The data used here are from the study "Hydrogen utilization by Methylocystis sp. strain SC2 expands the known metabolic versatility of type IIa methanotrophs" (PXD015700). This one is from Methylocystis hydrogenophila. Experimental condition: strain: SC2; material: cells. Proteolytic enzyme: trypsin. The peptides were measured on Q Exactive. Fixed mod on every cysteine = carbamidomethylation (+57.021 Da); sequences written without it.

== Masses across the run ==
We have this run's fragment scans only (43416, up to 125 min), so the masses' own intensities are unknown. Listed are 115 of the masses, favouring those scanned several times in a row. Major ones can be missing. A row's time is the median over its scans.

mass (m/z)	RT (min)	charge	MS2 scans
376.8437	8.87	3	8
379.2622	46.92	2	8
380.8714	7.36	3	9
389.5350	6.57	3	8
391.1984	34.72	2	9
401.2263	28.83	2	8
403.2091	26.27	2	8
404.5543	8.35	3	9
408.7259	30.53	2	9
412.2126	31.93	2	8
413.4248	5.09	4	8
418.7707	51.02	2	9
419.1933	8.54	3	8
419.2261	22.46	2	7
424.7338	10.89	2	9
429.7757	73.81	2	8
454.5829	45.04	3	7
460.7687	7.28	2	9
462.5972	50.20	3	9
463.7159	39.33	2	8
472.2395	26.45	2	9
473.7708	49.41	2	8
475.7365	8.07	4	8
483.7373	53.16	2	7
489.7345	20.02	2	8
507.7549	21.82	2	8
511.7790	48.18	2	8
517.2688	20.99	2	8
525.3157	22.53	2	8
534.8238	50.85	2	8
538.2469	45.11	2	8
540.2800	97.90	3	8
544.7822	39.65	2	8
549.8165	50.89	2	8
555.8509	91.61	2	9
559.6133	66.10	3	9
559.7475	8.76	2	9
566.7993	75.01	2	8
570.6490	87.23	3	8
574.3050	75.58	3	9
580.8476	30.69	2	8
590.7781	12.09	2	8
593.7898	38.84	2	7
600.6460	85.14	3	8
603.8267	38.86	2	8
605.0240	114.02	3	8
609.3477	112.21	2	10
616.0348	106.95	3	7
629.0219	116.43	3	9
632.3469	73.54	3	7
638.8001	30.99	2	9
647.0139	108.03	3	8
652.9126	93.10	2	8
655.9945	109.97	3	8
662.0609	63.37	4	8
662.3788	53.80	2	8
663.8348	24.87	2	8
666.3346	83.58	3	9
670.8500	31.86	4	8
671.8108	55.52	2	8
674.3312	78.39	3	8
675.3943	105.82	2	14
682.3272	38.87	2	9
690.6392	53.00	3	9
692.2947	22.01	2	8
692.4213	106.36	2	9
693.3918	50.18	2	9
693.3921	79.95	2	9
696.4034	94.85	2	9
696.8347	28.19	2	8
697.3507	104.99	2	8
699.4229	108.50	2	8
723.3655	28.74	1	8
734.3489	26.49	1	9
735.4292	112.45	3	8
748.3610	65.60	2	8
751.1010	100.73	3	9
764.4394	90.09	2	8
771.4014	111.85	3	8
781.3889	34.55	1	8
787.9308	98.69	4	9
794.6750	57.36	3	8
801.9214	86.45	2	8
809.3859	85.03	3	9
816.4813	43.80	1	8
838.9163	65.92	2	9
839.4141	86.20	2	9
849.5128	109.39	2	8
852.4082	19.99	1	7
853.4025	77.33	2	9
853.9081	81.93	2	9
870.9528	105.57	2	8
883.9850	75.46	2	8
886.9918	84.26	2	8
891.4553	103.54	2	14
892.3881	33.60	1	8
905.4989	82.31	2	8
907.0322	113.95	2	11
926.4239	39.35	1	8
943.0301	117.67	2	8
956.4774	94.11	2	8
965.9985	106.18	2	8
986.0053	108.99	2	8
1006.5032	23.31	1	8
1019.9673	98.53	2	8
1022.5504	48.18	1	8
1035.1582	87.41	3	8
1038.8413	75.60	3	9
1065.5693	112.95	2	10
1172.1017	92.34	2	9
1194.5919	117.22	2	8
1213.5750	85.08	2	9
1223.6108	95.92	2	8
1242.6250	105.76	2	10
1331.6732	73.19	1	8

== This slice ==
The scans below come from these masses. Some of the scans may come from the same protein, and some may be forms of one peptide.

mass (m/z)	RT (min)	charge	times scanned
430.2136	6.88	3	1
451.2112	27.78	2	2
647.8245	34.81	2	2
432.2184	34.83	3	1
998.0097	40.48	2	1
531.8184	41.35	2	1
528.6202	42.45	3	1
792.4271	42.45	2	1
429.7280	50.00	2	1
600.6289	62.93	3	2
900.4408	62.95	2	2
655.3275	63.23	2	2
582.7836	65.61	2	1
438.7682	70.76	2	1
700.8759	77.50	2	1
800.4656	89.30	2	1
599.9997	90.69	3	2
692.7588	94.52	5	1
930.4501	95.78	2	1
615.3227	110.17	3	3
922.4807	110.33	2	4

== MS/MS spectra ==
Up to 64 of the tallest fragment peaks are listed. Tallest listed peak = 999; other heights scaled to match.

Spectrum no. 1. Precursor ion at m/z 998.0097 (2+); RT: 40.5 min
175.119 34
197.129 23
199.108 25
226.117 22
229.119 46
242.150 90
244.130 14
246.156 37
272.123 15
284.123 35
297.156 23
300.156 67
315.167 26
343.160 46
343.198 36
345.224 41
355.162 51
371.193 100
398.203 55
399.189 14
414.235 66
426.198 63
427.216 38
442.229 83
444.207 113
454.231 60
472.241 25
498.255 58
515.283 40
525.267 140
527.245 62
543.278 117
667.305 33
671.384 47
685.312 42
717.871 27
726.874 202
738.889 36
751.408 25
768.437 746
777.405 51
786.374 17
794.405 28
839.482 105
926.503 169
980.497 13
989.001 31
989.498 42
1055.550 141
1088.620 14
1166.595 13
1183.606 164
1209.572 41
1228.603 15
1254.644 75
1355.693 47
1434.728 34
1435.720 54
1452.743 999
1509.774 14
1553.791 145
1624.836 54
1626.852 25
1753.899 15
Annotated peaks:
- 175.119: y(1)
- 246.156: y(2)
- 345.224: y(3)
- 671.384: y(6)
- 768.437: y(7)
- 926.503: y(9)
- 1055.550: y(10)
- 1183.606: y(11)
- 1254.644: y(12)
- 1355.693: y(13)
- 1452.743: y(14)
- 726.874: y(14)^2+
- 1553.791: y(15)
- 777.405: y(15)^2+
- 1624.836: y(16)
- 242.150: b(3)
- 371.193: b(4)
- 442.229: b(5)
- 543.278: b(6)
- 751.408: y(7)-NH3
- 1434.728: y(14)-H2O
- 1435.720: y(14)-NH3
- 717.871: y(14)-H2O^2+
- 525.267: b(6)-H2O
- 794.405: b(9)-H2O
- 1209.572: b(13)-H2O
- 343.198: a(4)
- 414.235: a(5)
- 515.283: a(6)
- 989.001: precursor-H2O^2+
- 989.498: precursor-NH3^2+
- 199.108: internal TP
- 229.119: internal VE
- 300.156: internal AVE
- 398.203: internal PTAQ
- 399.189: internal EATP
- 527.245: internal PTAQE
Proposed peptides:
#1 AAVEATPTAQESAPPTQVAR - 0.99
Protein: L,D-TPase catalytic domain-containing protein (F7D13_13110, A0ABX6EK88, Methylocystis rosea)

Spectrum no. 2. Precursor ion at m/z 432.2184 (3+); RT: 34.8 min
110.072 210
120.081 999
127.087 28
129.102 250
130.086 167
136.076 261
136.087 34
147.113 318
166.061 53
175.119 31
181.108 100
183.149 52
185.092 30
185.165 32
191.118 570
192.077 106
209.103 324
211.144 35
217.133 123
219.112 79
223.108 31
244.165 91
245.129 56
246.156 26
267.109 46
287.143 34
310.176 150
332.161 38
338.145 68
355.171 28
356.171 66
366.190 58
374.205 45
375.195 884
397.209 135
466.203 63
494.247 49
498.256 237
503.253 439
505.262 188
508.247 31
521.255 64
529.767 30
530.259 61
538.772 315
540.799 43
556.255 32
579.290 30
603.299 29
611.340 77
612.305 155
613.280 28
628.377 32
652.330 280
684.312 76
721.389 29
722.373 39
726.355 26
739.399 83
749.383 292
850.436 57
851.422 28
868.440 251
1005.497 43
Annotated peaks:
- 147.113: y(1)
- 310.176: y(2)
- 397.209: y(3)
- 498.256: y(4)
- 611.340: y(5)
- 739.399: y(6)
- 868.440: y(7)
- 1005.497: y(8)
- 503.253: y(8)^2+
- 538.772: y(9)^2+
- 612.305: y(10)^2+
- 219.112: b(2)
- 556.255: b(5)
- 684.312: b(6)
- 129.102: y(1)-H2O
- 130.086: y(1)-NH3
- 721.389: y(6)-H2O
- 722.373: y(6)-NH3
- 850.436: y(7)-H2O
- 851.422: y(7)-NH3
- 494.247: y(8)-H2O^2+
- 529.767: y(9)-H2O^2+
- 530.259: y(9)-NH3^2+
- 603.299: y(10)-H2O^2+
- 191.118: a(2)
- 181.108: internal AH-CO
- 209.103: internal AH
- 267.109: internal HE
- 338.145: internal AHE
- 356.171: internal FAH
- 466.203: internal AHEQ
- 110.072: H immonium
- 120.081: F immonium
- 136.076: Y immonium
Proposed peptides:
#1 AFAHEQLTSYK - 0.99
Protein: Long-chain-fatty-acid--CoA ligase (EHO51_02030, A0A3G8M2T1, Methylocystis rosea)

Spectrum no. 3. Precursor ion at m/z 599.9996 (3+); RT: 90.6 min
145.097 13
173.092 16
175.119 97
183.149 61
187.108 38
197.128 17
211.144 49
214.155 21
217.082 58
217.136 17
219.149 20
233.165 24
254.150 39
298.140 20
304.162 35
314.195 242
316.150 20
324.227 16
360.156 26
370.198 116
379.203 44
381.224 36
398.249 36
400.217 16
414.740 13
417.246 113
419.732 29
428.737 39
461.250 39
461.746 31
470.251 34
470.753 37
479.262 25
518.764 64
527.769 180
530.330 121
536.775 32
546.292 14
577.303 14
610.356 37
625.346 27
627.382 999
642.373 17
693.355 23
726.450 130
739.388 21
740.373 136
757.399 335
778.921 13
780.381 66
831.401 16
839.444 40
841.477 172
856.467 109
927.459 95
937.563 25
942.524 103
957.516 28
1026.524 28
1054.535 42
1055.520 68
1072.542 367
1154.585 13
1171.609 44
Annotated peaks:
- 175.119: y(1)
- 304.162: y(2)
- 417.246: y(3)
- 530.330: y(4)
- 627.382: y(5)
- 314.195: y(5)^2+
- 726.450: y(6)
- 841.477: y(7)
- 942.524: y(8)
- 778.921: y(13)^2+
- 398.249: b(3)
- 642.373: b(5)
- 757.399: b(6)
- 379.203: b(6)^2+
- 856.467: b(7)
- 428.737: b(7)^2+
- 957.516: b(8)
- 479.262: b(8)^2+
- 1072.542: b(9)
- 536.775: b(9)^2+
- 1171.609: b(10)
- 400.217: y(3)-NH3
- 610.356: y(5)-NH3
- 381.224: b(3)-NH3
- 625.346: b(5)-NH3
- 739.388: b(6)-H2O
- 740.373: b(6)-NH3
- 370.198: b(6)-H2O^2+
- 839.444: b(7)-NH3
- 419.732: b(7)-H2O^2+
- 470.251: b(8)-H2O^2+
- 470.753: b(8)-NH3^2+
- 1054.535: b(9)-H2O
- 1055.520: b(9)-NH3
- 527.769: b(9)-H2O^2+
- 1154.585: b(10)-NH3
- 577.303: b(10)-H2O^2+
- 214.155: a(2)
- 183.149: internal PL-CO
- 197.128: internal VP
- 211.144: internal PL
- 217.082: internal TD
- 298.140: internal DVT-H2O
- 316.150: internal DVT
- 324.227: internal PLL
- 360.156: internal PFD
Proposed peptides:
#1 QLRPFDVTDVPLLER - 0.99
Protein: Protein-L-isoaspartate O-methyltransferase (EHO51_06260, A0A3G8M324, Methylocystis rosea)

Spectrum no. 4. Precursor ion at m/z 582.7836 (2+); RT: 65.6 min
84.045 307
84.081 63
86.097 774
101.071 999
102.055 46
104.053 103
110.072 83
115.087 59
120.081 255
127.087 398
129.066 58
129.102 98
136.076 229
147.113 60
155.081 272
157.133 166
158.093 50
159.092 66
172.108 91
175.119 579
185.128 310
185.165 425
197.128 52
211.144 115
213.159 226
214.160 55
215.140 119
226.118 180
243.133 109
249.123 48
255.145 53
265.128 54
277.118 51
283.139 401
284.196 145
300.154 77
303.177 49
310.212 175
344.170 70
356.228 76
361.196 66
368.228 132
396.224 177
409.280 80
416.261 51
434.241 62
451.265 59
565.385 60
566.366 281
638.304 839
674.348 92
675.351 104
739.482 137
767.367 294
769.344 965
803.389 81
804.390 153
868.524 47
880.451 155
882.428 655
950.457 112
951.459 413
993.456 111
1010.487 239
Annotated peaks:
- 175.119: y(1)
- 361.196: y(2)
- 638.304: y(5)
- 769.344: y(6)
- 882.428: y(7)
- 1010.487: y(8)
- 155.081: b(2)
- 283.139: b(3)
- 396.224: b(4)
- 158.093: y(1)-NH3
- 344.170: y(2)-NH3
- 993.456: y(8)-NH3
- 265.128: b(3)-H2O
- 127.087: a(2)
- 255.145: a(3)
- 368.228: a(4)
- 226.118: internal PQ
- 84.045: Q-NH3 immonium
- 86.097: L/I immonium
- 101.071: Q immonium
- 104.053: M immonium
- 136.076: Y immonium
- 159.092: W immonium
Proposed peptides:
#1 GPQLMGGYWR - 0.99
Protein: Long-chain-fatty-acid--CoA ligase (EHO51_02030, A0A3G8M2T1, Methylocystis rosea)

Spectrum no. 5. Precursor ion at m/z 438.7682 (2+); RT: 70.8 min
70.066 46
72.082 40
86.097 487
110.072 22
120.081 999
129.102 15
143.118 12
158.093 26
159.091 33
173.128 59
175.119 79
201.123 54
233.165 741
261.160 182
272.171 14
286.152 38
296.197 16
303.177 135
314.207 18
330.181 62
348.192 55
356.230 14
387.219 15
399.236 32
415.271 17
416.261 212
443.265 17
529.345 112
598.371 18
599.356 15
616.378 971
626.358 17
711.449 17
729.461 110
Annotated peaks:
- 175.119: y(1)
- 303.177: y(3)
- 416.261: y(4)
- 616.378: y(6)
- 729.461: y(7)
- 261.160: b(2)
- 158.093: y(1)-NH3
- 286.152: y(3)-NH3
- 399.236: y(4)-NH3
- 598.371: y(6)-H2O
- 599.356: y(6)-NH3
- 711.449: y(7)-H2O
- 356.230: y(7)-H2O^2+
- 443.265: b(4)-H2O
- 233.165: a(2)
- 173.128: internal VT-CO
- 201.123: internal VT
- 296.197: internal LVT-H2O
- 314.207: internal LVT
- 72.082: V immonium
- 86.097: L/I immonium
- 120.081: F immonium
Proposed peptides:
#1 FLVTLGAR - 0.99
Protein: Uncharacterized protein (LMG27198_47650, A0A9W6GZ47, Methylocystis echinoides)

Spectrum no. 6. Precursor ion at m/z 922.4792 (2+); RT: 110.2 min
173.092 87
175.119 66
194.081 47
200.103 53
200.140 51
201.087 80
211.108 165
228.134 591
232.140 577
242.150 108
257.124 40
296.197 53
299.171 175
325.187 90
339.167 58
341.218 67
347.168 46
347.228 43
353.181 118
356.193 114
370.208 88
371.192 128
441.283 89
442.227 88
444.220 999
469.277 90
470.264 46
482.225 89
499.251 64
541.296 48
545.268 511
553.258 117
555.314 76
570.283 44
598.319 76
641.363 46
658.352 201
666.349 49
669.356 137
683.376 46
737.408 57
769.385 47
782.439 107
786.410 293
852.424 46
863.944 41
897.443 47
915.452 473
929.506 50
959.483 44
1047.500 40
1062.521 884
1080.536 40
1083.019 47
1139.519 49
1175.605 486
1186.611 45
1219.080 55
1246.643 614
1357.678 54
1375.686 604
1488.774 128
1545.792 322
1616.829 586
Annotated peaks:
- 175.119: y(1)
- 232.140: y(2)
- 347.168: y(3)
- 444.220: y(4)
- 545.268: y(5)
- 658.352: y(6)
- 786.410: y(7)
- 915.452: y(8)
- 1062.521: y(9)
- 1175.605: y(10)
- 1246.643: y(11)
- 1375.686: y(12)
- 1488.774: y(13)
- 1545.792: y(14)
- 1616.829: y(15)
- 228.134: b(2)
- 299.171: b(3)
- 356.193: b(4)
- 469.277: b(5)
- 598.319: b(6)
- 669.356: b(7)
- 782.439: b(8)
- 929.506: b(9)
- 1186.611: b(11)
- 769.385: y(7)-NH3
- 897.443: y(8)-H2O
- 1357.678: y(12)-H2O
- 863.944: y(16)-H2O^2+
- 211.108: b(2)-NH3
- 339.167: b(4)-NH3
- 200.140: a(2)
- 441.283: a(5)
- 641.363: a(7)
- 173.092: internal EA-CO
- 200.103: internal QA
- 201.087: internal EA
- 242.150: internal QL
- 257.124: internal QAG
- 353.181: internal EQL-H2O
- 370.208: internal QAGL
- 371.192: internal EQL
Proposed peptides:
#1 VQAGLEALFEQLTPDGR - 0.99
Protein: Protein-L-isoaspartate O-methyltransferase (EHO51_06260, A0A3G8M324, Methylocystis rosea)

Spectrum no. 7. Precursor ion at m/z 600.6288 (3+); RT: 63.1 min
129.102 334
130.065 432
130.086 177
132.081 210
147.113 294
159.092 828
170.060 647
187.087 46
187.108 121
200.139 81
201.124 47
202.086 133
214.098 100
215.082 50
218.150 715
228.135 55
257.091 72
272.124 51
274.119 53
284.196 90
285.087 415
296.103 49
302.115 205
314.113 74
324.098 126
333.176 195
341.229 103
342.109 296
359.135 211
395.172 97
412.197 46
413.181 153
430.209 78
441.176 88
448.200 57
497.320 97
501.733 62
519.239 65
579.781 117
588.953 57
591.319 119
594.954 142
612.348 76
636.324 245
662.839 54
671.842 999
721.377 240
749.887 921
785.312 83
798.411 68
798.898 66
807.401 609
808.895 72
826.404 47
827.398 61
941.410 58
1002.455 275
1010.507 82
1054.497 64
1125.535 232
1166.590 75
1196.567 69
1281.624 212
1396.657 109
Annotated peaks:
- 147.113: y(1)
- 218.150: y(2)
- 333.176: y(3)
- 448.200: y(4)
- 519.239: y(5)
- 1002.455: y(10)
- 501.733: y(10)^2+
- 579.781: y(11)^2+
- 636.324: y(12)^2+
- 671.842: y(13)^2+
- 721.377: y(14)^2+
- 749.887: y(15)^2+
- 807.401: y(16)^2+
- 302.115: b(2)
- 359.135: b(3)
- 129.102: y(1)-H2O
- 130.086: y(1)-NH3
- 200.139: y(2)-H2O
- 201.124: y(2)-NH3
- 662.839: y(13)-H2O^2+
- 274.119: a(2)
- 594.954: precursor-NH3^3+
- 228.135: internal GVA
- 272.124: internal DGV
- 284.196: internal VAL
- 341.229: internal ALR
- 159.092: W immonium
Proposed peptides:
#1 WDGVALRPPGTMADDAK - 0.99
Protein: HIT family protein (EHO51_03445, A0A3G8M2D1, Methylocystis rosea)

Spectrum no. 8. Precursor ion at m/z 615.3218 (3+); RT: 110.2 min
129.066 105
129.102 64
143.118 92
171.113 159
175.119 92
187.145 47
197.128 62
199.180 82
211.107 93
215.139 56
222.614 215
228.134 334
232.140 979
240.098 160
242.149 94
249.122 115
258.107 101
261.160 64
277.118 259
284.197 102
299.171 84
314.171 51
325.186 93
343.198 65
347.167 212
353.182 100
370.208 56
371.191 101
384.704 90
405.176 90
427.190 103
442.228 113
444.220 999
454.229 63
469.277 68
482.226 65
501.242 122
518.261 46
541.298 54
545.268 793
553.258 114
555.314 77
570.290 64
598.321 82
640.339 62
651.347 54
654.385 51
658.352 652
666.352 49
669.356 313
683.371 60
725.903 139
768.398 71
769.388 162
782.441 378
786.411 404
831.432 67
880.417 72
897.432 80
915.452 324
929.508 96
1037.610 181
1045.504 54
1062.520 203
Same neutral mass as scan 6, in a different charge state and at about the same time. The peaks in common include that scan's y(2), y(3), y(4), y(5), y(6), y(7), y(8) and y(9).
Annotated peaks:
- 175.119: y(1)
- 232.140: y(2)
- 347.167: y(3)
- 444.220: y(4)
- 222.614: y(4)^2+
- 545.268: y(5)
- 658.352: y(6)
- 786.411: y(7)
- 915.452: y(8)
- 1062.520: y(9)
- 228.134: b(2)
- 299.171: b(3)
- 469.277: b(5)
- 598.321: b(6)
- 669.356: b(7)
- 782.441: b(8)
- 929.508: b(9)
- 427.190: y(4)-NH3
- 640.339: y(6)-H2O
- 768.398: y(7)-H2O
- 769.388: y(7)-NH3
- 384.704: y(7)-H2O^2+
- 1045.504: y(9)-NH3
- 211.107: b(2)-NH3
- 651.347: b(7)-H2O
- 129.066: internal AG
- 143.118: internal GL-CO
- 171.113: internal GL
- 187.145: internal LT-CO
- 197.128: internal LT-H2O
- 215.139: internal LT
- 240.098: internal EQ-H2O
- 242.149: internal QL
- 249.122: internal FE-CO
- 258.107: internal EQ
- 261.160: internal LF
- 277.118: internal FE
- 314.171: internal LEA
- 325.186: internal QLT-H2O
- 343.198: internal QLT
- 353.182: internal EQL-H2O
- 370.208: internal QAGL
- 371.191: internal EQL
- 405.176: internal FEQ
- 518.261: internal LFEQ
Proposed peptides:
#1 VQAGLEALFEQLTPDGR - 0.99
Protein: Protein-L-isoaspartate O-methyltransferase (EHO51_06260, A0A3G8M324, Methylocystis rosea)

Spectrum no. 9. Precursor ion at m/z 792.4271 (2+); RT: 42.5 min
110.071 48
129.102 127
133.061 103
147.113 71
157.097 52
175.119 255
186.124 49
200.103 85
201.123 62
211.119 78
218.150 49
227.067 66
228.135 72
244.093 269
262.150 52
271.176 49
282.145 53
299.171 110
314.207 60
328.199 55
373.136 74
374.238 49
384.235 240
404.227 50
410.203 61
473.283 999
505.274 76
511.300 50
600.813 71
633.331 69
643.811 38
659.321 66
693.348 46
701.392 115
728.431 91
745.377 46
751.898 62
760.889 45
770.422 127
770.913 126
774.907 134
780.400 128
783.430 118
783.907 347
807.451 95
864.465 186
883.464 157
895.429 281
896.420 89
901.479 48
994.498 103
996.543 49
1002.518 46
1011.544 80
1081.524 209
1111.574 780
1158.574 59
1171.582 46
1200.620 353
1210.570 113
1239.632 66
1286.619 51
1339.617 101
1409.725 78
Annotated peaks:
- 175.119: y(1)
- 473.283: y(4)
- 701.392: y(6)
- 901.479: y(8)
- 1002.518: y(9)
- 1200.620: y(11)
- 600.813: y(11)^2+
- 157.097: b(2)
- 228.135: b(3)
- 384.235: b(4)
- 883.464: b(9)
- 996.543: b(10)
- 1111.574: b(11)
- 1239.632: b(12)
- 1409.725: b(14)
- 271.176: y(2)-NH3
- 328.199: y(3)-NH3
- 129.102: a(2)
- 783.430: precursor-H2O^2+
- 783.907: precursor-NH3^2+
- 244.093: internal DQ
Proposed peptides:
#1 GVARPTTAEIDQGLR - 0.99
Protein: Bax inhibitor-1/YccA family protein (F7D13_04885, A0ABX6EFL5, Methylocystis rosea)
Likely also present: QAVQM[+15.9949]FGPAQHGVAK, charge 2, m/z 792.90; its peaks: y(1) 147.113, b(2) 200.103, y(2) 218.150, b(3) 299.171, y(4) 374.238, y(5) 511.300, y(8) 807.451, y(9) 864.465, y(11) 1158.574

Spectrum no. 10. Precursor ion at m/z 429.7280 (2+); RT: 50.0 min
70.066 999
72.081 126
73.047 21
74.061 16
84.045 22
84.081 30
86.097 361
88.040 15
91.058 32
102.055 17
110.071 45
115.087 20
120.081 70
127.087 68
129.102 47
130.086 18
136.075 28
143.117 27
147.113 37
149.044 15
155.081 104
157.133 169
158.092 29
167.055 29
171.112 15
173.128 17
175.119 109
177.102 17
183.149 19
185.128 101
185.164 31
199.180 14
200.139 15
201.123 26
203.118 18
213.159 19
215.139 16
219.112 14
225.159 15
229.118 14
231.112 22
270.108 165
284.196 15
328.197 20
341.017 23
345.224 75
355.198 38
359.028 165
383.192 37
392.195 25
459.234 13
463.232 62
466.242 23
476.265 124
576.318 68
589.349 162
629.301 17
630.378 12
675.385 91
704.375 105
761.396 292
Annotated peaks:
- 175.119: y(1)
- 345.224: y(3)
- 476.265: y(4)
- 589.349: y(5)
- 704.375: y(6)
- 761.396: y(7)
- 155.081: b(2)
- 270.108: b(3)
- 383.192: b(4)
- 158.092: y(1)-NH3
- 328.197: y(3)-NH3
- 459.234: y(4)-NH3
- 127.087: a(2)
- 355.198: a(4)
- 143.117: internal GL-CO
- 171.112: internal GL
- 201.123: internal DL-CO
- 229.118: internal DL
- 70.066: P immonium
- 86.097: L/I immonium
- 88.040: D immonium
Proposed peptides:
#1 PGDLMGLR - 0.99
Protein: Long-chain-fatty-acid--CoA ligase (EHO51_02030, A0A3G8M2T1, Methylocystis rosea)

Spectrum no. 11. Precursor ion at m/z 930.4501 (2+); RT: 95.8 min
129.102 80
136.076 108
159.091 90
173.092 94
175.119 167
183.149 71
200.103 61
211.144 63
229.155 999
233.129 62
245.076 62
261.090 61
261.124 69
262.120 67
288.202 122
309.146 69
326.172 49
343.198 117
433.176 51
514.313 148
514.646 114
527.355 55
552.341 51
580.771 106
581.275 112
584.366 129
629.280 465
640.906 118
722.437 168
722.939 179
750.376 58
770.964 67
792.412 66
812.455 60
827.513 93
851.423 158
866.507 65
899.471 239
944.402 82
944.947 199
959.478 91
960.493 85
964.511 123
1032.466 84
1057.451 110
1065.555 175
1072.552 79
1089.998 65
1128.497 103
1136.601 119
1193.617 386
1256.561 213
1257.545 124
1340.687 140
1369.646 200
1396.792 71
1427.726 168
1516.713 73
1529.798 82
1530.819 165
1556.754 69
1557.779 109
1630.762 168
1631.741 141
Annotated peaks:
- 175.119: y(1)
- 750.376: y(6)
- 851.423: y(7)
- 964.511: y(8)
- 1065.555: y(9)
- 1136.601: y(10)
- 1193.617: y(11)
- 1340.687: y(12)
- 1427.726: y(13)
- 1556.754: y(14)
- 173.092: b(2)
- 433.176: b(4)
- 343.198: internal GATL
Proposed peptides:
#1 TAMESFGATLTFEELGR - 0.90
Protein: Long-chain-fatty-acid--CoA ligase (EHO51_02030, A0A3G8M2T1, Methylocystis rosea)

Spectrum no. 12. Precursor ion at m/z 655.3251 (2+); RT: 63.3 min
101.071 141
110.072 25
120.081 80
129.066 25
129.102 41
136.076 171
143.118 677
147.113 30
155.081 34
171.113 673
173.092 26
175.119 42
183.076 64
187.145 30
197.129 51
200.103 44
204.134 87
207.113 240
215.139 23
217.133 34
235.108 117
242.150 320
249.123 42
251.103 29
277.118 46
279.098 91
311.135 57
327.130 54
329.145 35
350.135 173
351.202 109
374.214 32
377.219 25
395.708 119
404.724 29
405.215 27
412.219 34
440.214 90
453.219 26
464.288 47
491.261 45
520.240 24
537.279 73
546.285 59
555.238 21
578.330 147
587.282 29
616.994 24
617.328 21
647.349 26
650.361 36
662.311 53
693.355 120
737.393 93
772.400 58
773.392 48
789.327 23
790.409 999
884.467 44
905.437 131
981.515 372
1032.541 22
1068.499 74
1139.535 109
Annotated peaks:
- 147.113: y(1)
- 204.134: y(2)
- 351.202: y(3)
- 464.288: y(4)
- 578.330: y(5)
- 693.355: y(6)
- 790.409: y(7)
- 395.708: y(7)^2+
- 905.437: y(8)
- 453.219: y(8)^2+
- 1068.499: y(9)
- 1139.535: y(10)
- 171.113: b(2)
- 242.150: b(3)
- 405.215: b(4)
- 520.240: b(5)
- 129.102: y(1)-H2O
- 143.118: a(2)
- 377.219: a(4)
- 207.113: internal AY-CO
- 235.108: internal AY
- 251.103: internal YD-CO
- 279.098: internal YD
- 327.130: internal PN[+0.9840]N
- 350.135: internal AYD
- 440.214: internal PN[+0.9840]NI
- 587.282: internal PN[+0.9840]NIF
- 120.081: F immonium
- 136.076: Y immonium
Proposed peptides:
#1 AVAYDPN[+0.9840]NIFGK - 0.95
Protein: HIT family protein (EHO51_03445, A0A3G8M2D1, Methylocystis rosea)

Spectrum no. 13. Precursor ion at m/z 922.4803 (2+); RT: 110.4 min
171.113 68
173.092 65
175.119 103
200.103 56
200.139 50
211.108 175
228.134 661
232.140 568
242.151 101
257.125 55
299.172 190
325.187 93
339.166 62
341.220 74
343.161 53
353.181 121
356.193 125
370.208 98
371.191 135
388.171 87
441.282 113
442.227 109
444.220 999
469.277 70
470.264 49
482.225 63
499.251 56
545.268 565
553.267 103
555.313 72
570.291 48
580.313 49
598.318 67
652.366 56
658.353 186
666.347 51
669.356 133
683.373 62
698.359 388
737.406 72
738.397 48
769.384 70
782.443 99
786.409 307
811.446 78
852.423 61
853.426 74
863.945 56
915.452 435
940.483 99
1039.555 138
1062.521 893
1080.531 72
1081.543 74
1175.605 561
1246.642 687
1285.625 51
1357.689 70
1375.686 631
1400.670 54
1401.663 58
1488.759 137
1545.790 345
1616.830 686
Same precursor as scan 6 and at about the same time. The peaks in common include that scan's y(8), y(9), y(10), y(11), y(12), y(13), y(14) and y(15).
Annotated peaks:
- 175.119: y(1)
- 232.140: y(2)
- 444.220: y(4)
- 545.268: y(5)
- 658.353: y(6)
- 786.409: y(7)
- 915.452: y(8)
- 1062.521: y(9)
- 1175.605: y(10)
- 1246.642: y(11)
- 1375.686: y(12)
- 1488.759: y(13)
- 1545.790: y(14)
- 1616.830: y(15)
- 228.134: b(2)
- 299.172: b(3)
- 356.193: b(4)
- 469.277: b(5)
- 598.318: b(6)
- 669.356: b(7)
- 782.443: b(8)
- 769.384: y(7)-NH3
- 863.945: y(16)-H2O^2+
- 211.108: b(2)-NH3
- 339.166: b(4)-NH3
- 580.313: b(6)-H2O
- 200.139: a(2)
- 441.282: a(5)
- 171.113: internal GL
- 200.103: internal QA
- 242.151: internal QL
- 257.125: internal QAG
- 353.181: internal EQL-H2O
- 370.208: internal QAGL
- 371.191: internal EQL
Proposed peptides:
#1 VQAGLEALFEQLTPDGR - 0.99
Protein: Protein-L-isoaspartate O-methyltransferase (EHO51_06260, A0A3G8M324, Methylocystis rosea)

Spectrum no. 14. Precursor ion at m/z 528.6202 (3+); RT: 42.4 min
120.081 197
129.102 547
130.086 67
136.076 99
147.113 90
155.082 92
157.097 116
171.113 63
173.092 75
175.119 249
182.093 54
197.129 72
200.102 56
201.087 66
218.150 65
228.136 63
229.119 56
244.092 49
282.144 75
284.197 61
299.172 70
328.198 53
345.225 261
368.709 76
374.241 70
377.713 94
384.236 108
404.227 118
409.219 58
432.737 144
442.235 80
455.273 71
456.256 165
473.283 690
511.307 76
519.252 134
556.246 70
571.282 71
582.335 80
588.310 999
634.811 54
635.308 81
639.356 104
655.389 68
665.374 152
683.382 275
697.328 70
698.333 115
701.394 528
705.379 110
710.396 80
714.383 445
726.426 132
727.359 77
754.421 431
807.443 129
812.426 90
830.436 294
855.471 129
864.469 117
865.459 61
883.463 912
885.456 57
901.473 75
Same neutral mass as scan 9, in a different charge state and at about the same time. Recurring here: scan 9's b(2), b(3), b(4), b(9), y(1), y(4), y(6) and y(8).
Annotated peaks:
- 175.119: y(1)
- 345.225: y(3)
- 473.283: y(4)
- 588.310: y(5)
- 701.394: y(6)
- 830.436: y(7)
- 901.473: y(8)
- 714.383: y(13)^2+
- 157.097: b(2)
- 228.136: b(3)
- 384.236: b(4)
- 582.335: b(6)
- 683.382: b(7)
- 754.421: b(8)
- 377.713: b(8)^2+
- 883.463: b(9)
- 442.235: b(9)^2+
- 705.379: b(14)^2+
- 328.198: y(3)-NH3
- 455.273: y(4)-H2O
- 456.256: y(4)-NH3
- 571.282: y(5)-NH3
- 812.426: y(7)-H2O
- 665.374: b(7)-H2O
- 368.709: b(8)-H2O^2+
- 865.459: b(9)-H2O
- 129.102: a(2)
- 655.389: a(7)
- 726.426: a(8)
- 855.471: a(9)
- 155.082: internal TA-H2O
- 171.113: internal VA
- 173.092: internal TA
- 201.087: internal AE
- 229.119: internal ID
- 244.092: internal DQ
Proposed peptides:
#1 GVARPTTAEIDQGLR - 0.99
Protein: Bax inhibitor-1/YccA family protein (F7D13_04885, A0ABX6EFL5, Methylocystis rosea)
Likely also present: QAVQM[+15.9949]FGPAQHGVAK, charge 3, m/z 528.94; its peaks: y(1) 147.113, b(2) 200.102, y(2) 218.150, b(3) 299.172, y(4) 374.241, y(6) 639.356, y(7) 710.396, y(8) 807.443, y(9) 864.469

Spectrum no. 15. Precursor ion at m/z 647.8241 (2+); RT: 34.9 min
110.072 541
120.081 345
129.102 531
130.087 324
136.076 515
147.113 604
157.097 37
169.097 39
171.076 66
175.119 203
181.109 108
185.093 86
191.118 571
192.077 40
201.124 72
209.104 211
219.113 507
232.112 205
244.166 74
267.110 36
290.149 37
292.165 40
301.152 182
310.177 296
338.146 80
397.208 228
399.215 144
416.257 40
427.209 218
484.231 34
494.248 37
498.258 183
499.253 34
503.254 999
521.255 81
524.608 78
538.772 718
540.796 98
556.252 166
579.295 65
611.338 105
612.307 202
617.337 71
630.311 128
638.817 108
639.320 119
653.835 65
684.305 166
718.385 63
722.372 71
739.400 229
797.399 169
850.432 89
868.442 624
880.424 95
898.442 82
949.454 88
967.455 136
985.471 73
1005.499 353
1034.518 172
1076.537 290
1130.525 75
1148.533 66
Same neutral mass as scan 2, at another charge and at about the same time. The peaks in common include that scan's y(4), y(5), y(6), y(7), y(8), y(8)^2+, y(9)^2+ and y(10)^2+.
Annotated peaks:
- 147.113: y(1)
- 310.177: y(2)
- 397.208: y(3)
- 498.258: y(4)
- 611.338: y(5)
- 739.400: y(6)
- 868.442: y(7)
- 1005.499: y(8)
- 503.254: y(8)^2+
- 1076.537: y(9)
- 538.772: y(9)^2+
- 612.307: y(10)^2+
- 219.113: b(2)
- 290.149: b(3)
- 427.209: b(4)
- 556.252: b(5)
- 684.305: b(6)
- 797.399: b(7)
- 898.442: b(8)
- 985.471: b(9)
- 1148.533: b(10)
- 129.102: y(1)-H2O
- 130.087: y(1)-NH3
- 292.165: y(2)-H2O
- 722.372: y(6)-NH3
- 850.432: y(7)-H2O
- 494.248: y(8)-H2O^2+
- 880.424: b(8)-H2O
- 967.455: b(9)-H2O
- 484.231: b(9)-H2O^2+
- 1130.525: b(10)-H2O
- 191.118: a(2)
- 399.215: a(4)
- 638.817: precursor-H2O^2+
- 181.109: internal AH-CO
- 209.104: internal AH
- 267.110: internal HE
- 338.146: internal AHE
- 110.072: H immonium
- 120.081: F immonium
- 136.076: Y immonium
- 639.320: precursor-H2O^2+ isotope
Proposed peptides:
#1 AFAHEQLTSYK - 0.99
Protein: Long-chain-fatty-acid--CoA ligase (EHO51_02030, A0A3G8M2T1, Methylocystis rosea)

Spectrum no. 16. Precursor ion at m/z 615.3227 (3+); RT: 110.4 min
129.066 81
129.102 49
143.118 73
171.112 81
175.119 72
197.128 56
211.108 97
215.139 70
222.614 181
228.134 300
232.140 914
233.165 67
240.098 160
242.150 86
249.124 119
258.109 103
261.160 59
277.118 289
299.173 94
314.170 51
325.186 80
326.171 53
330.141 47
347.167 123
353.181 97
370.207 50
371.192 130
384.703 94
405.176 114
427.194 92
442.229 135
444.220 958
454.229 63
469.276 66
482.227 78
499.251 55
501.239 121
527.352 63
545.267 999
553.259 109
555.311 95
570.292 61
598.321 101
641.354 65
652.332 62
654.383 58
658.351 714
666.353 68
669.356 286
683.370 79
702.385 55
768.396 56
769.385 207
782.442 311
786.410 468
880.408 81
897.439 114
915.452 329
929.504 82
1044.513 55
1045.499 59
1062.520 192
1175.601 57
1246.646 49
The same neutral mass as scan 13, at another charge and at about the same time. Shared peaks include scan 13's y(4), y(5), y(6), y(7), y(8), y(9), y(10) and y(11).
Annotated peaks:
- 175.119: y(1)
- 232.140: y(2)
- 347.167: y(3)
- 444.220: y(4)
- 222.614: y(4)^2+
- 545.267: y(5)
- 658.351: y(6)
- 786.410: y(7)
- 915.452: y(8)
- 1062.520: y(9)
- 1175.601: y(10)
- 1246.646: y(11)
- 228.134: b(2)
- 299.173: b(3)
- 469.276: b(5)
- 598.321: b(6)
- 669.356: b(7)
- 782.442: b(8)
- 929.504: b(9)
- 330.141: y(3)-NH3
- 427.194: y(4)-NH3
- 768.396: y(7)-H2O
- 769.385: y(7)-NH3
- 384.703: y(7)-H2O^2+
- 897.439: y(8)-H2O
- 1044.513: y(9)-H2O
- 1045.499: y(9)-NH3
- 211.108: b(2)-NH3
- 652.332: b(7)-NH3
- 129.066: internal AG
- 143.118: internal GL-CO
- 171.112: internal GL
- 197.128: internal LT-H2O
- 215.139: internal LT
- 233.165: internal LF-CO
- 240.098: internal EQ-H2O
- 242.150: internal QL
- 249.124: internal FE-CO
- 258.109: internal EQ
- 261.160: internal LF
- 277.118: internal FE
- 314.170: internal LEA
- 353.181: internal EQL-H2O
- 370.207: internal QAGL
- 371.192: internal EQL
- 405.176: internal FEQ
Proposed peptides:
#1 VQAGLEALFEQLTPDGR - 0.99
Protein: Protein-L-isoaspartate O-methyltransferase (EHO51_06260, A0A3G8M324, Methylocystis rosea)

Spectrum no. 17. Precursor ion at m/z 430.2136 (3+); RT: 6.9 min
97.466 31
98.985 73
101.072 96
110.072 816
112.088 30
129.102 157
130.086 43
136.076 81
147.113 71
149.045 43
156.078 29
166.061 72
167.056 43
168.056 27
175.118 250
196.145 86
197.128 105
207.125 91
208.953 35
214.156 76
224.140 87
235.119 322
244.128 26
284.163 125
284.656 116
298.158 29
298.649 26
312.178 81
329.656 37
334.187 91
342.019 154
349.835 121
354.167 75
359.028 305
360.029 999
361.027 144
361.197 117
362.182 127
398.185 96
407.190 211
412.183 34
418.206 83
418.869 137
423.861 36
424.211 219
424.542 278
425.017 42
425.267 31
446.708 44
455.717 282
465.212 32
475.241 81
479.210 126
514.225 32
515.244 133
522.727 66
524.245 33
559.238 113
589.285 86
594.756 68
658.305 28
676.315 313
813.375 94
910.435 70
Annotated peaks:
- 175.118: y(1)
- 312.178: y(2)
- 475.241: y(3)
- 589.285: y(4)
- 676.315: y(5)
- 813.375: y(6)
- 407.190: y(6)^2+
- 910.435: y(7)
- 455.717: y(7)^2+
- 524.245: y(8)^2+
- 349.835: y(8)^3+
- 658.305: y(5)-H2O
- 329.656: y(5)-H2O^2+
- 398.185: y(6)-H2O^2+
- 446.708: y(7)-H2O^2+
- 515.244: y(8)-H2O^2+
- 224.140: b(2)-H2O
- 361.197: b(3)-H2O
- 362.182: b(3)-NH3
- 298.158: b(5)-H2O^2+
- 298.649: b(5)-NH3^2+
- 101.072: a(1)
- 214.156: a(2)
- 424.211: precursor-H2O^3+
- 424.542: precursor-NH3^3+
- 207.125: internal HP-CO
- 235.119: internal HP
- 110.072: H immonium
- 112.088: R-NH3 immonium
- 136.076: Y immonium
Proposed peptides:
#1 QLHPHSNYHR - 0.99
Protein: L,D-TPase catalytic domain-containing protein (F7D13_13110, A0ABX6EK88, Methylocystis rosea)

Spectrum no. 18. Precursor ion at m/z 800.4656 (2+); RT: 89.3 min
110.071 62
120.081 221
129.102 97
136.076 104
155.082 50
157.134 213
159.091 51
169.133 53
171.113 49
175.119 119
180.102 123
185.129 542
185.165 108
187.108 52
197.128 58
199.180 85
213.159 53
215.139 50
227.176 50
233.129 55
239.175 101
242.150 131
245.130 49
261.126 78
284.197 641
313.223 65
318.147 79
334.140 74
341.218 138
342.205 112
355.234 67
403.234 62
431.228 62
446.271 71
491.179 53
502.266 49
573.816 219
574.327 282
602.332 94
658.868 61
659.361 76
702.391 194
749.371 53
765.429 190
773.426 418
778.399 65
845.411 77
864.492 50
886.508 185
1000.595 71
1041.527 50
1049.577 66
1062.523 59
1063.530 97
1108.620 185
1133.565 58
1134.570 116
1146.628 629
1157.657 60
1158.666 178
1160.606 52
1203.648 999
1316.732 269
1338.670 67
Annotated peaks: nothing assigned
Proposed peptides: no peptide assigned

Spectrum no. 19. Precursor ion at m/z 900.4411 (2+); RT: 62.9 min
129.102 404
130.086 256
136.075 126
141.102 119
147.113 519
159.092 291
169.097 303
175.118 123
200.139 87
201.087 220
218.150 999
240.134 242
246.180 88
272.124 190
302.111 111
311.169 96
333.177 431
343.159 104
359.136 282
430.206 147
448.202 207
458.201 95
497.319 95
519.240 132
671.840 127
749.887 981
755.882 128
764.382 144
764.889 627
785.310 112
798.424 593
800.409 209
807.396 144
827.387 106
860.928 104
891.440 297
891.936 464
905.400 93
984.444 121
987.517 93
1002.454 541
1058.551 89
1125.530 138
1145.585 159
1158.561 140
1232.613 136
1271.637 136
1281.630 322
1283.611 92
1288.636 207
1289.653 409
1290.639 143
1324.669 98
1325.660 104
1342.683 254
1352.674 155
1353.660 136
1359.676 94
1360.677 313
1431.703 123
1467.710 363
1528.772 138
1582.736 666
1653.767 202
The same neutral mass as scan 7, in a different charge state and at about the same time. Shared peaks include that scan's y(2), y(3), y(4), y(5), y(10), y(13)^2+, y(15)^2+ and y(16)^2+.
Annotated peaks:
- 147.113: y(1)
- 218.150: y(2)
- 333.177: y(3)
- 448.202: y(4)
- 519.240: y(5)
- 905.400: y(9)
- 1002.454: y(10)
- 1158.561: y(11)
- 1271.637: y(12)
- 1342.683: y(13)
- 671.840: y(13)^2+
- 749.887: y(15)^2+
- 807.396: y(16)^2+
- 302.111: b(2)
- 359.136: b(3)
- 458.201: b(4)
- 798.424: b(7)
- 1281.630: b(12)
- 1352.674: b(13)
- 1467.710: b(14)
- 1582.736: b(15)
- 1653.767: b(16)
- 827.387: b(16)^2+
- 129.102: y(1)-H2O
- 130.086: y(1)-NH3
- 200.139: y(2)-H2O
- 984.444: y(10)-H2O
- 1324.669: y(13)-H2O
- 1325.660: y(13)-NH3
- 430.206: a(4)
- 891.440: precursor-H2O^2+
- 891.936: precursor-NH3^2+
- 272.124: internal DGV
- 343.159: internal DGVA
- 159.092: W immonium
Proposed peptides:
#1 WDGVALRPPGTMADDAK - 0.99
Protein: HIT family protein (EHO51_03445, A0A3G8M2D1, Methylocystis rosea)

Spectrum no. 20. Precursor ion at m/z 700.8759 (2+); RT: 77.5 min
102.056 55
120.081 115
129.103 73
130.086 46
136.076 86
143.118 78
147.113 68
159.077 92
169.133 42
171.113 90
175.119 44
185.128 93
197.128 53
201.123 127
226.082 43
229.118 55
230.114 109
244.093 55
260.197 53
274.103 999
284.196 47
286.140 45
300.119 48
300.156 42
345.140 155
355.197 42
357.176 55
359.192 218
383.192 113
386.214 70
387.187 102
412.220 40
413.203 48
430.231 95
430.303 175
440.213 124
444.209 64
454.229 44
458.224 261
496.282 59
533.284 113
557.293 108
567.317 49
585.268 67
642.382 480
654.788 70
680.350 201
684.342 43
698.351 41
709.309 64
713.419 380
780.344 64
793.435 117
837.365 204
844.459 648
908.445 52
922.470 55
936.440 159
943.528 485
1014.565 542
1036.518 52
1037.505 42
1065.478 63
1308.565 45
Annotated peaks:
- 147.113: y(1)
- 260.197: y(2)
- 430.303: y(4)
- 642.382: y(6)
- 713.419: y(7)
- 844.459: y(8)
- 943.528: y(9)
- 1014.565: y(10)
- 159.077: b(2)
- 274.103: b(3)
- 387.187: b(4)
- 458.224: b(5)
- 557.293: b(6)
- 129.103: y(1)-H2O
- 130.086: y(1)-NH3
- 440.213: b(5)-H2O
- 359.192: a(4)
- 430.231: a(5)
- 143.118: internal AV-CO
- 171.113: internal AV
- 185.128: internal IA
- 201.123: internal DI-CO
- 229.118: internal DI
- 284.196: internal IAV
- 286.140: internal GDI
- 300.156: internal DIA
- 357.176: internal GDIA
- 383.192: internal PDGL
Proposed peptides:
#1 TGDIAVMAPDGLIK - 0.99
Protein: Long-chain-fatty-acid--CoA ligase (EHO51_02030, A0A3G8M2T1, Methylocystis rosea)

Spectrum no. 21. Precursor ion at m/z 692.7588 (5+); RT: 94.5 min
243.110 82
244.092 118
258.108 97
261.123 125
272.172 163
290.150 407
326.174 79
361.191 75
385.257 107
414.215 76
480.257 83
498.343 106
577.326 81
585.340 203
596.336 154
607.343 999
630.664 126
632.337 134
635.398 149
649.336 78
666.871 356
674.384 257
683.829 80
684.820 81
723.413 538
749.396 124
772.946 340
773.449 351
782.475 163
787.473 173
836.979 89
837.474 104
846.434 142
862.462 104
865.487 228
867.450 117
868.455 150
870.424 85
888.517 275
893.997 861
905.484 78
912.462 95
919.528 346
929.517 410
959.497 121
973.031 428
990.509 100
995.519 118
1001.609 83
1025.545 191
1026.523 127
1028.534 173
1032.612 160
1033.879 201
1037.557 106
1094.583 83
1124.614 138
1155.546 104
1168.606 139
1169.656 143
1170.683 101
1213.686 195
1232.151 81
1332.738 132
Annotated peaks:
- 272.172: y(2)
- 385.257: y(3)
- 498.343: y(4)
- 635.398: y(5)
- 782.475: y(6)
- 919.528: y(7)
- 1032.612: y(8)
- 1169.656: y(9)
- 585.340: y(9)^2+
- 1332.738: y(10)
- 666.871: y(10)^2+
- 723.413: y(11)^2+
- 772.946: y(12)^2+
- 836.979: y(13)^2+
- 865.487: y(14)^2+
- 577.326: y(14)^3+
- 893.997: y(15)^2+
- 596.336: y(15)^3+
- 929.517: y(16)^2+
- 973.031: y(17)^2+
- 1037.557: y(18)^2+
- 1094.583: y(19)^2+
- 1232.151: y(21)^2+
- 867.450: y(22)^3+
- 995.519: y(26)^3+
- 1033.879: y(27)^3+
- 290.150: b(3)
- 361.191: b(4)
- 243.110: internal GGQ
- 244.092: internal NE
- 258.108: internal AAD
- 414.215: internal IYH
- 480.257: internal TLHQ
- 773.449: y(12)^2+ isotope
- 837.474: y(13)^2+ isotope
Proposed peptides:
#1 AFAADGLTLHQFNESAGGQVIYHLHFHLLPR - 0.99
Protein: HIT family protein (EHO51_03445, A0A3G8M2D1, Methylocystis rosea)

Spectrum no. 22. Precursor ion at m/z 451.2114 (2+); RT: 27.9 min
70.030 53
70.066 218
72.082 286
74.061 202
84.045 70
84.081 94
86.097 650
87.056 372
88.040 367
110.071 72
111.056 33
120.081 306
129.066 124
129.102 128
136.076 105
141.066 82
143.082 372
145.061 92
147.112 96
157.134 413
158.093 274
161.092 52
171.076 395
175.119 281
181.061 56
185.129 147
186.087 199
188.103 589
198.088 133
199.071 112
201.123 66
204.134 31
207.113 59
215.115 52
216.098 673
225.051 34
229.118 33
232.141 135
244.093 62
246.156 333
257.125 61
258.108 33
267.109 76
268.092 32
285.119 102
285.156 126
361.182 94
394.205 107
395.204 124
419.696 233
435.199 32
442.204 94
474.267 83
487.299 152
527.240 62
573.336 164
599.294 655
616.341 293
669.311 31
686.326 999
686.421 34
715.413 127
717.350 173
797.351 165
Annotated peaks:
- 175.119: y(1)
- 232.141: y(2)
- 395.204: y(3)
- 599.294: y(5)
- 686.326: y(6)
- 216.098: b(2)
- 158.093: y(1)-NH3
- 215.115: y(2)-NH3
- 435.199: y(4)-NH3
- 198.088: b(2)-H2O
- 199.071: b(2)-NH3
- 285.119: b(3)-H2O
- 87.056: a(1)
- 188.103: a(2)
- 442.204: precursor-H2O^2+
- 74.061: T immonium
- 120.081: F immonium
- 136.076: Y immonium
Proposed peptides:
#1 NTSFGYGR - 0.99
Protein: Bax inhibitor-1/YccA family protein (F7D13_04885, A0ABX6EFL5, Methylocystis rosea)
Likely also present: NAVEGIAAR, charge 2, m/z 450.75; its peaks: b(2) 186.087, y(2) 246.156, b(3) 285.156, y(5) 487.299, y(6) 616.341, y(7) 715.413

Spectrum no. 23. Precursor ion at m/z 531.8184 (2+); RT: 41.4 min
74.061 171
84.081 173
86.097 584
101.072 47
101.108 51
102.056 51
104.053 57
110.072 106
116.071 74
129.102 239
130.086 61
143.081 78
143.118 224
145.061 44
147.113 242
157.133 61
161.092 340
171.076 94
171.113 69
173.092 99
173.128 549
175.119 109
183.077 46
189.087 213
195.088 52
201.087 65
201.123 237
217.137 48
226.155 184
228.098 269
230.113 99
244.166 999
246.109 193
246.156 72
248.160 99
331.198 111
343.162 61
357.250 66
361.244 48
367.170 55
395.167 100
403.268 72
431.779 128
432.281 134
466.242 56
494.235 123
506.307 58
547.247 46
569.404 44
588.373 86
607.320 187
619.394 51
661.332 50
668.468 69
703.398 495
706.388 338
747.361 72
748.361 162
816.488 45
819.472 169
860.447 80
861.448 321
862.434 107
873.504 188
Annotated peaks:
- 147.113: y(1)
- 244.166: y(2)
- 357.250: y(3)
- 569.404: y(5)
- 668.468: y(6)
- 403.268: y(7)^2+
- 431.779: y(8)^2+
- 201.087: b(2)
- 395.167: b(4)
- 494.235: b(5)
- 607.320: b(6)
- 706.388: b(7)
- 819.472: b(8)
- 129.102: y(1)-H2O
- 130.086: y(1)-NH3
- 226.155: y(2)-H2O
- 183.077: b(2)-H2O
- 173.092: a(2)
- 230.113: a(3)
- 367.170: a(4)
- 466.242: a(5)
- 84.081: K-NH3 immonium
- 86.097: L/I immonium
- 101.108: K immonium
- 102.056: E immonium
- 110.072: H immonium
- 432.281: y(8)^2+ isotope
Proposed peptides:
#1 AEGHVLVIPK - 0.99
Protein: HIT family protein (EHO51_03445, A0A3G8M2D1, Methylocystis rosea)

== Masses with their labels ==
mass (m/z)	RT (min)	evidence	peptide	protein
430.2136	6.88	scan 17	QLHPHSNYHR	L,D-TPase catalytic domain-containing protein (A0ABX6EK88)
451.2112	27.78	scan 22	NTSFGYGR	Bax inhibitor-1/YccA family protein (A0ABX6EFL5)
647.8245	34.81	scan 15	AFAHEQLTSYK	Long-chain-fatty-acid--CoA ligase (A0A3G8M2T1)
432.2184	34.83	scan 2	AFAHEQLTSYK	Long-chain-fatty-acid--CoA ligase (A0A3G8M2T1)
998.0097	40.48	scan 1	AAVEATPTAQESAPPTQVAR	L,D-TPase catalytic domain-containing protein (A0ABX6EK88)
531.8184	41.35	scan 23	AEGHVLVIPK	HIT family protein (A0A3G8M2D1)
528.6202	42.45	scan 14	GVARPTTAEIDQGLR	Bax inhibitor-1/YccA family protein (A0ABX6EFL5)
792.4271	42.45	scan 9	GVARPTTAEIDQGLR	Bax inhibitor-1/YccA family protein (A0ABX6EFL5)
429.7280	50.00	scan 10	PGDLMGLR	Long-chain-fatty-acid--CoA ligase (A0A3G8M2T1)
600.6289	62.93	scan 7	WDGVALRPPGTMADDAK	HIT family protein (A0A3G8M2D1)
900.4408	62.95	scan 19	WDGVALRPPGTMADDAK	HIT family protein (A0A3G8M2D1)
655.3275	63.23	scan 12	AVAYDPN[+0.9840]NIFGK	HIT family protein (A0A3G8M2D1)
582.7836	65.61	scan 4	GPQLMGGYWR	Long-chain-fatty-acid--CoA ligase (A0A3G8M2T1)
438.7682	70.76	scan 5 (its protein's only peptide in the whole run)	FLVTLGAR	Uncharacterized protein (A0A9W6GZ47) (rests on one peptide)
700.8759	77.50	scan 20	TGDIAVMAPDGLIK	Long-chain-fatty-acid--CoA ligase (A0A3G8M2T1)
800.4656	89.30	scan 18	unassigned	-
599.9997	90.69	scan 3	QLRPFDVTDVPLLER	Protein-L-isoaspartate O-methyltransferase (A0A3G8M324)
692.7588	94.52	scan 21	AFAADGLTLHQFNESAGGQVIYHLHFHLLPR	HIT family protein (A0A3G8M2D1)
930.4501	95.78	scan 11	TAMESFGATLTFEELGR	Long-chain-fatty-acid--CoA ligase (A0A3G8M2T1)
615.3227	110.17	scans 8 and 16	VQAGLEALFEQLTPDGR	Protein-L-isoaspartate O-methyltransferase (A0A3G8M324)
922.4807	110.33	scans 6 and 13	VQAGLEALFEQLTPDGR	Protein-L-isoaspartate O-methyltransferase (A0A3G8M324)

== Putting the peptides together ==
- Scans 1 and 17: 2 peptides of L,D-TPase catalytic domain-containing protein (F7D13_13110, A0ABX6EK88, Methylocystis rosea). These scans cover residues 181-200 and 287-296 of its 434 residues.
- Scans 2, 4, 10, 11, 15 and 20: 5 peptides of Long-chain-fatty-acid--CoA ligase (EHO51_02030, A0A3G8M2T1, Methylocystis rosea). These scans cover residues 52-68, 163-170, 421-430, 447-460 and 526-536 of its 586 residues.
- Scans 3, 6, 8, 13 and 16: 2 peptides of Protein-L-isoaspartate O-methyltransferase (EHO51_06260, A0A3G8M324, Methylocystis rosea). These scans cover residues 26-40 and 168-184 of its 234 residues.
- Scans 7, 12, 19, 21 and 23: 4 peptides of HIT family protein (EHO51_03445, A0A3G8M2D1, Methylocystis rosea). These scans cover residues 2-13, 40-49 and 80-127 of its 144 residues.
- Scans 9, 14 and 22: 2 peptides of Bax inhibitor-1/YccA family protein (F7D13_04885, A0ABX6EFL5, Methylocystis rosea). These scans cover residues 7-29 of its 255 residues.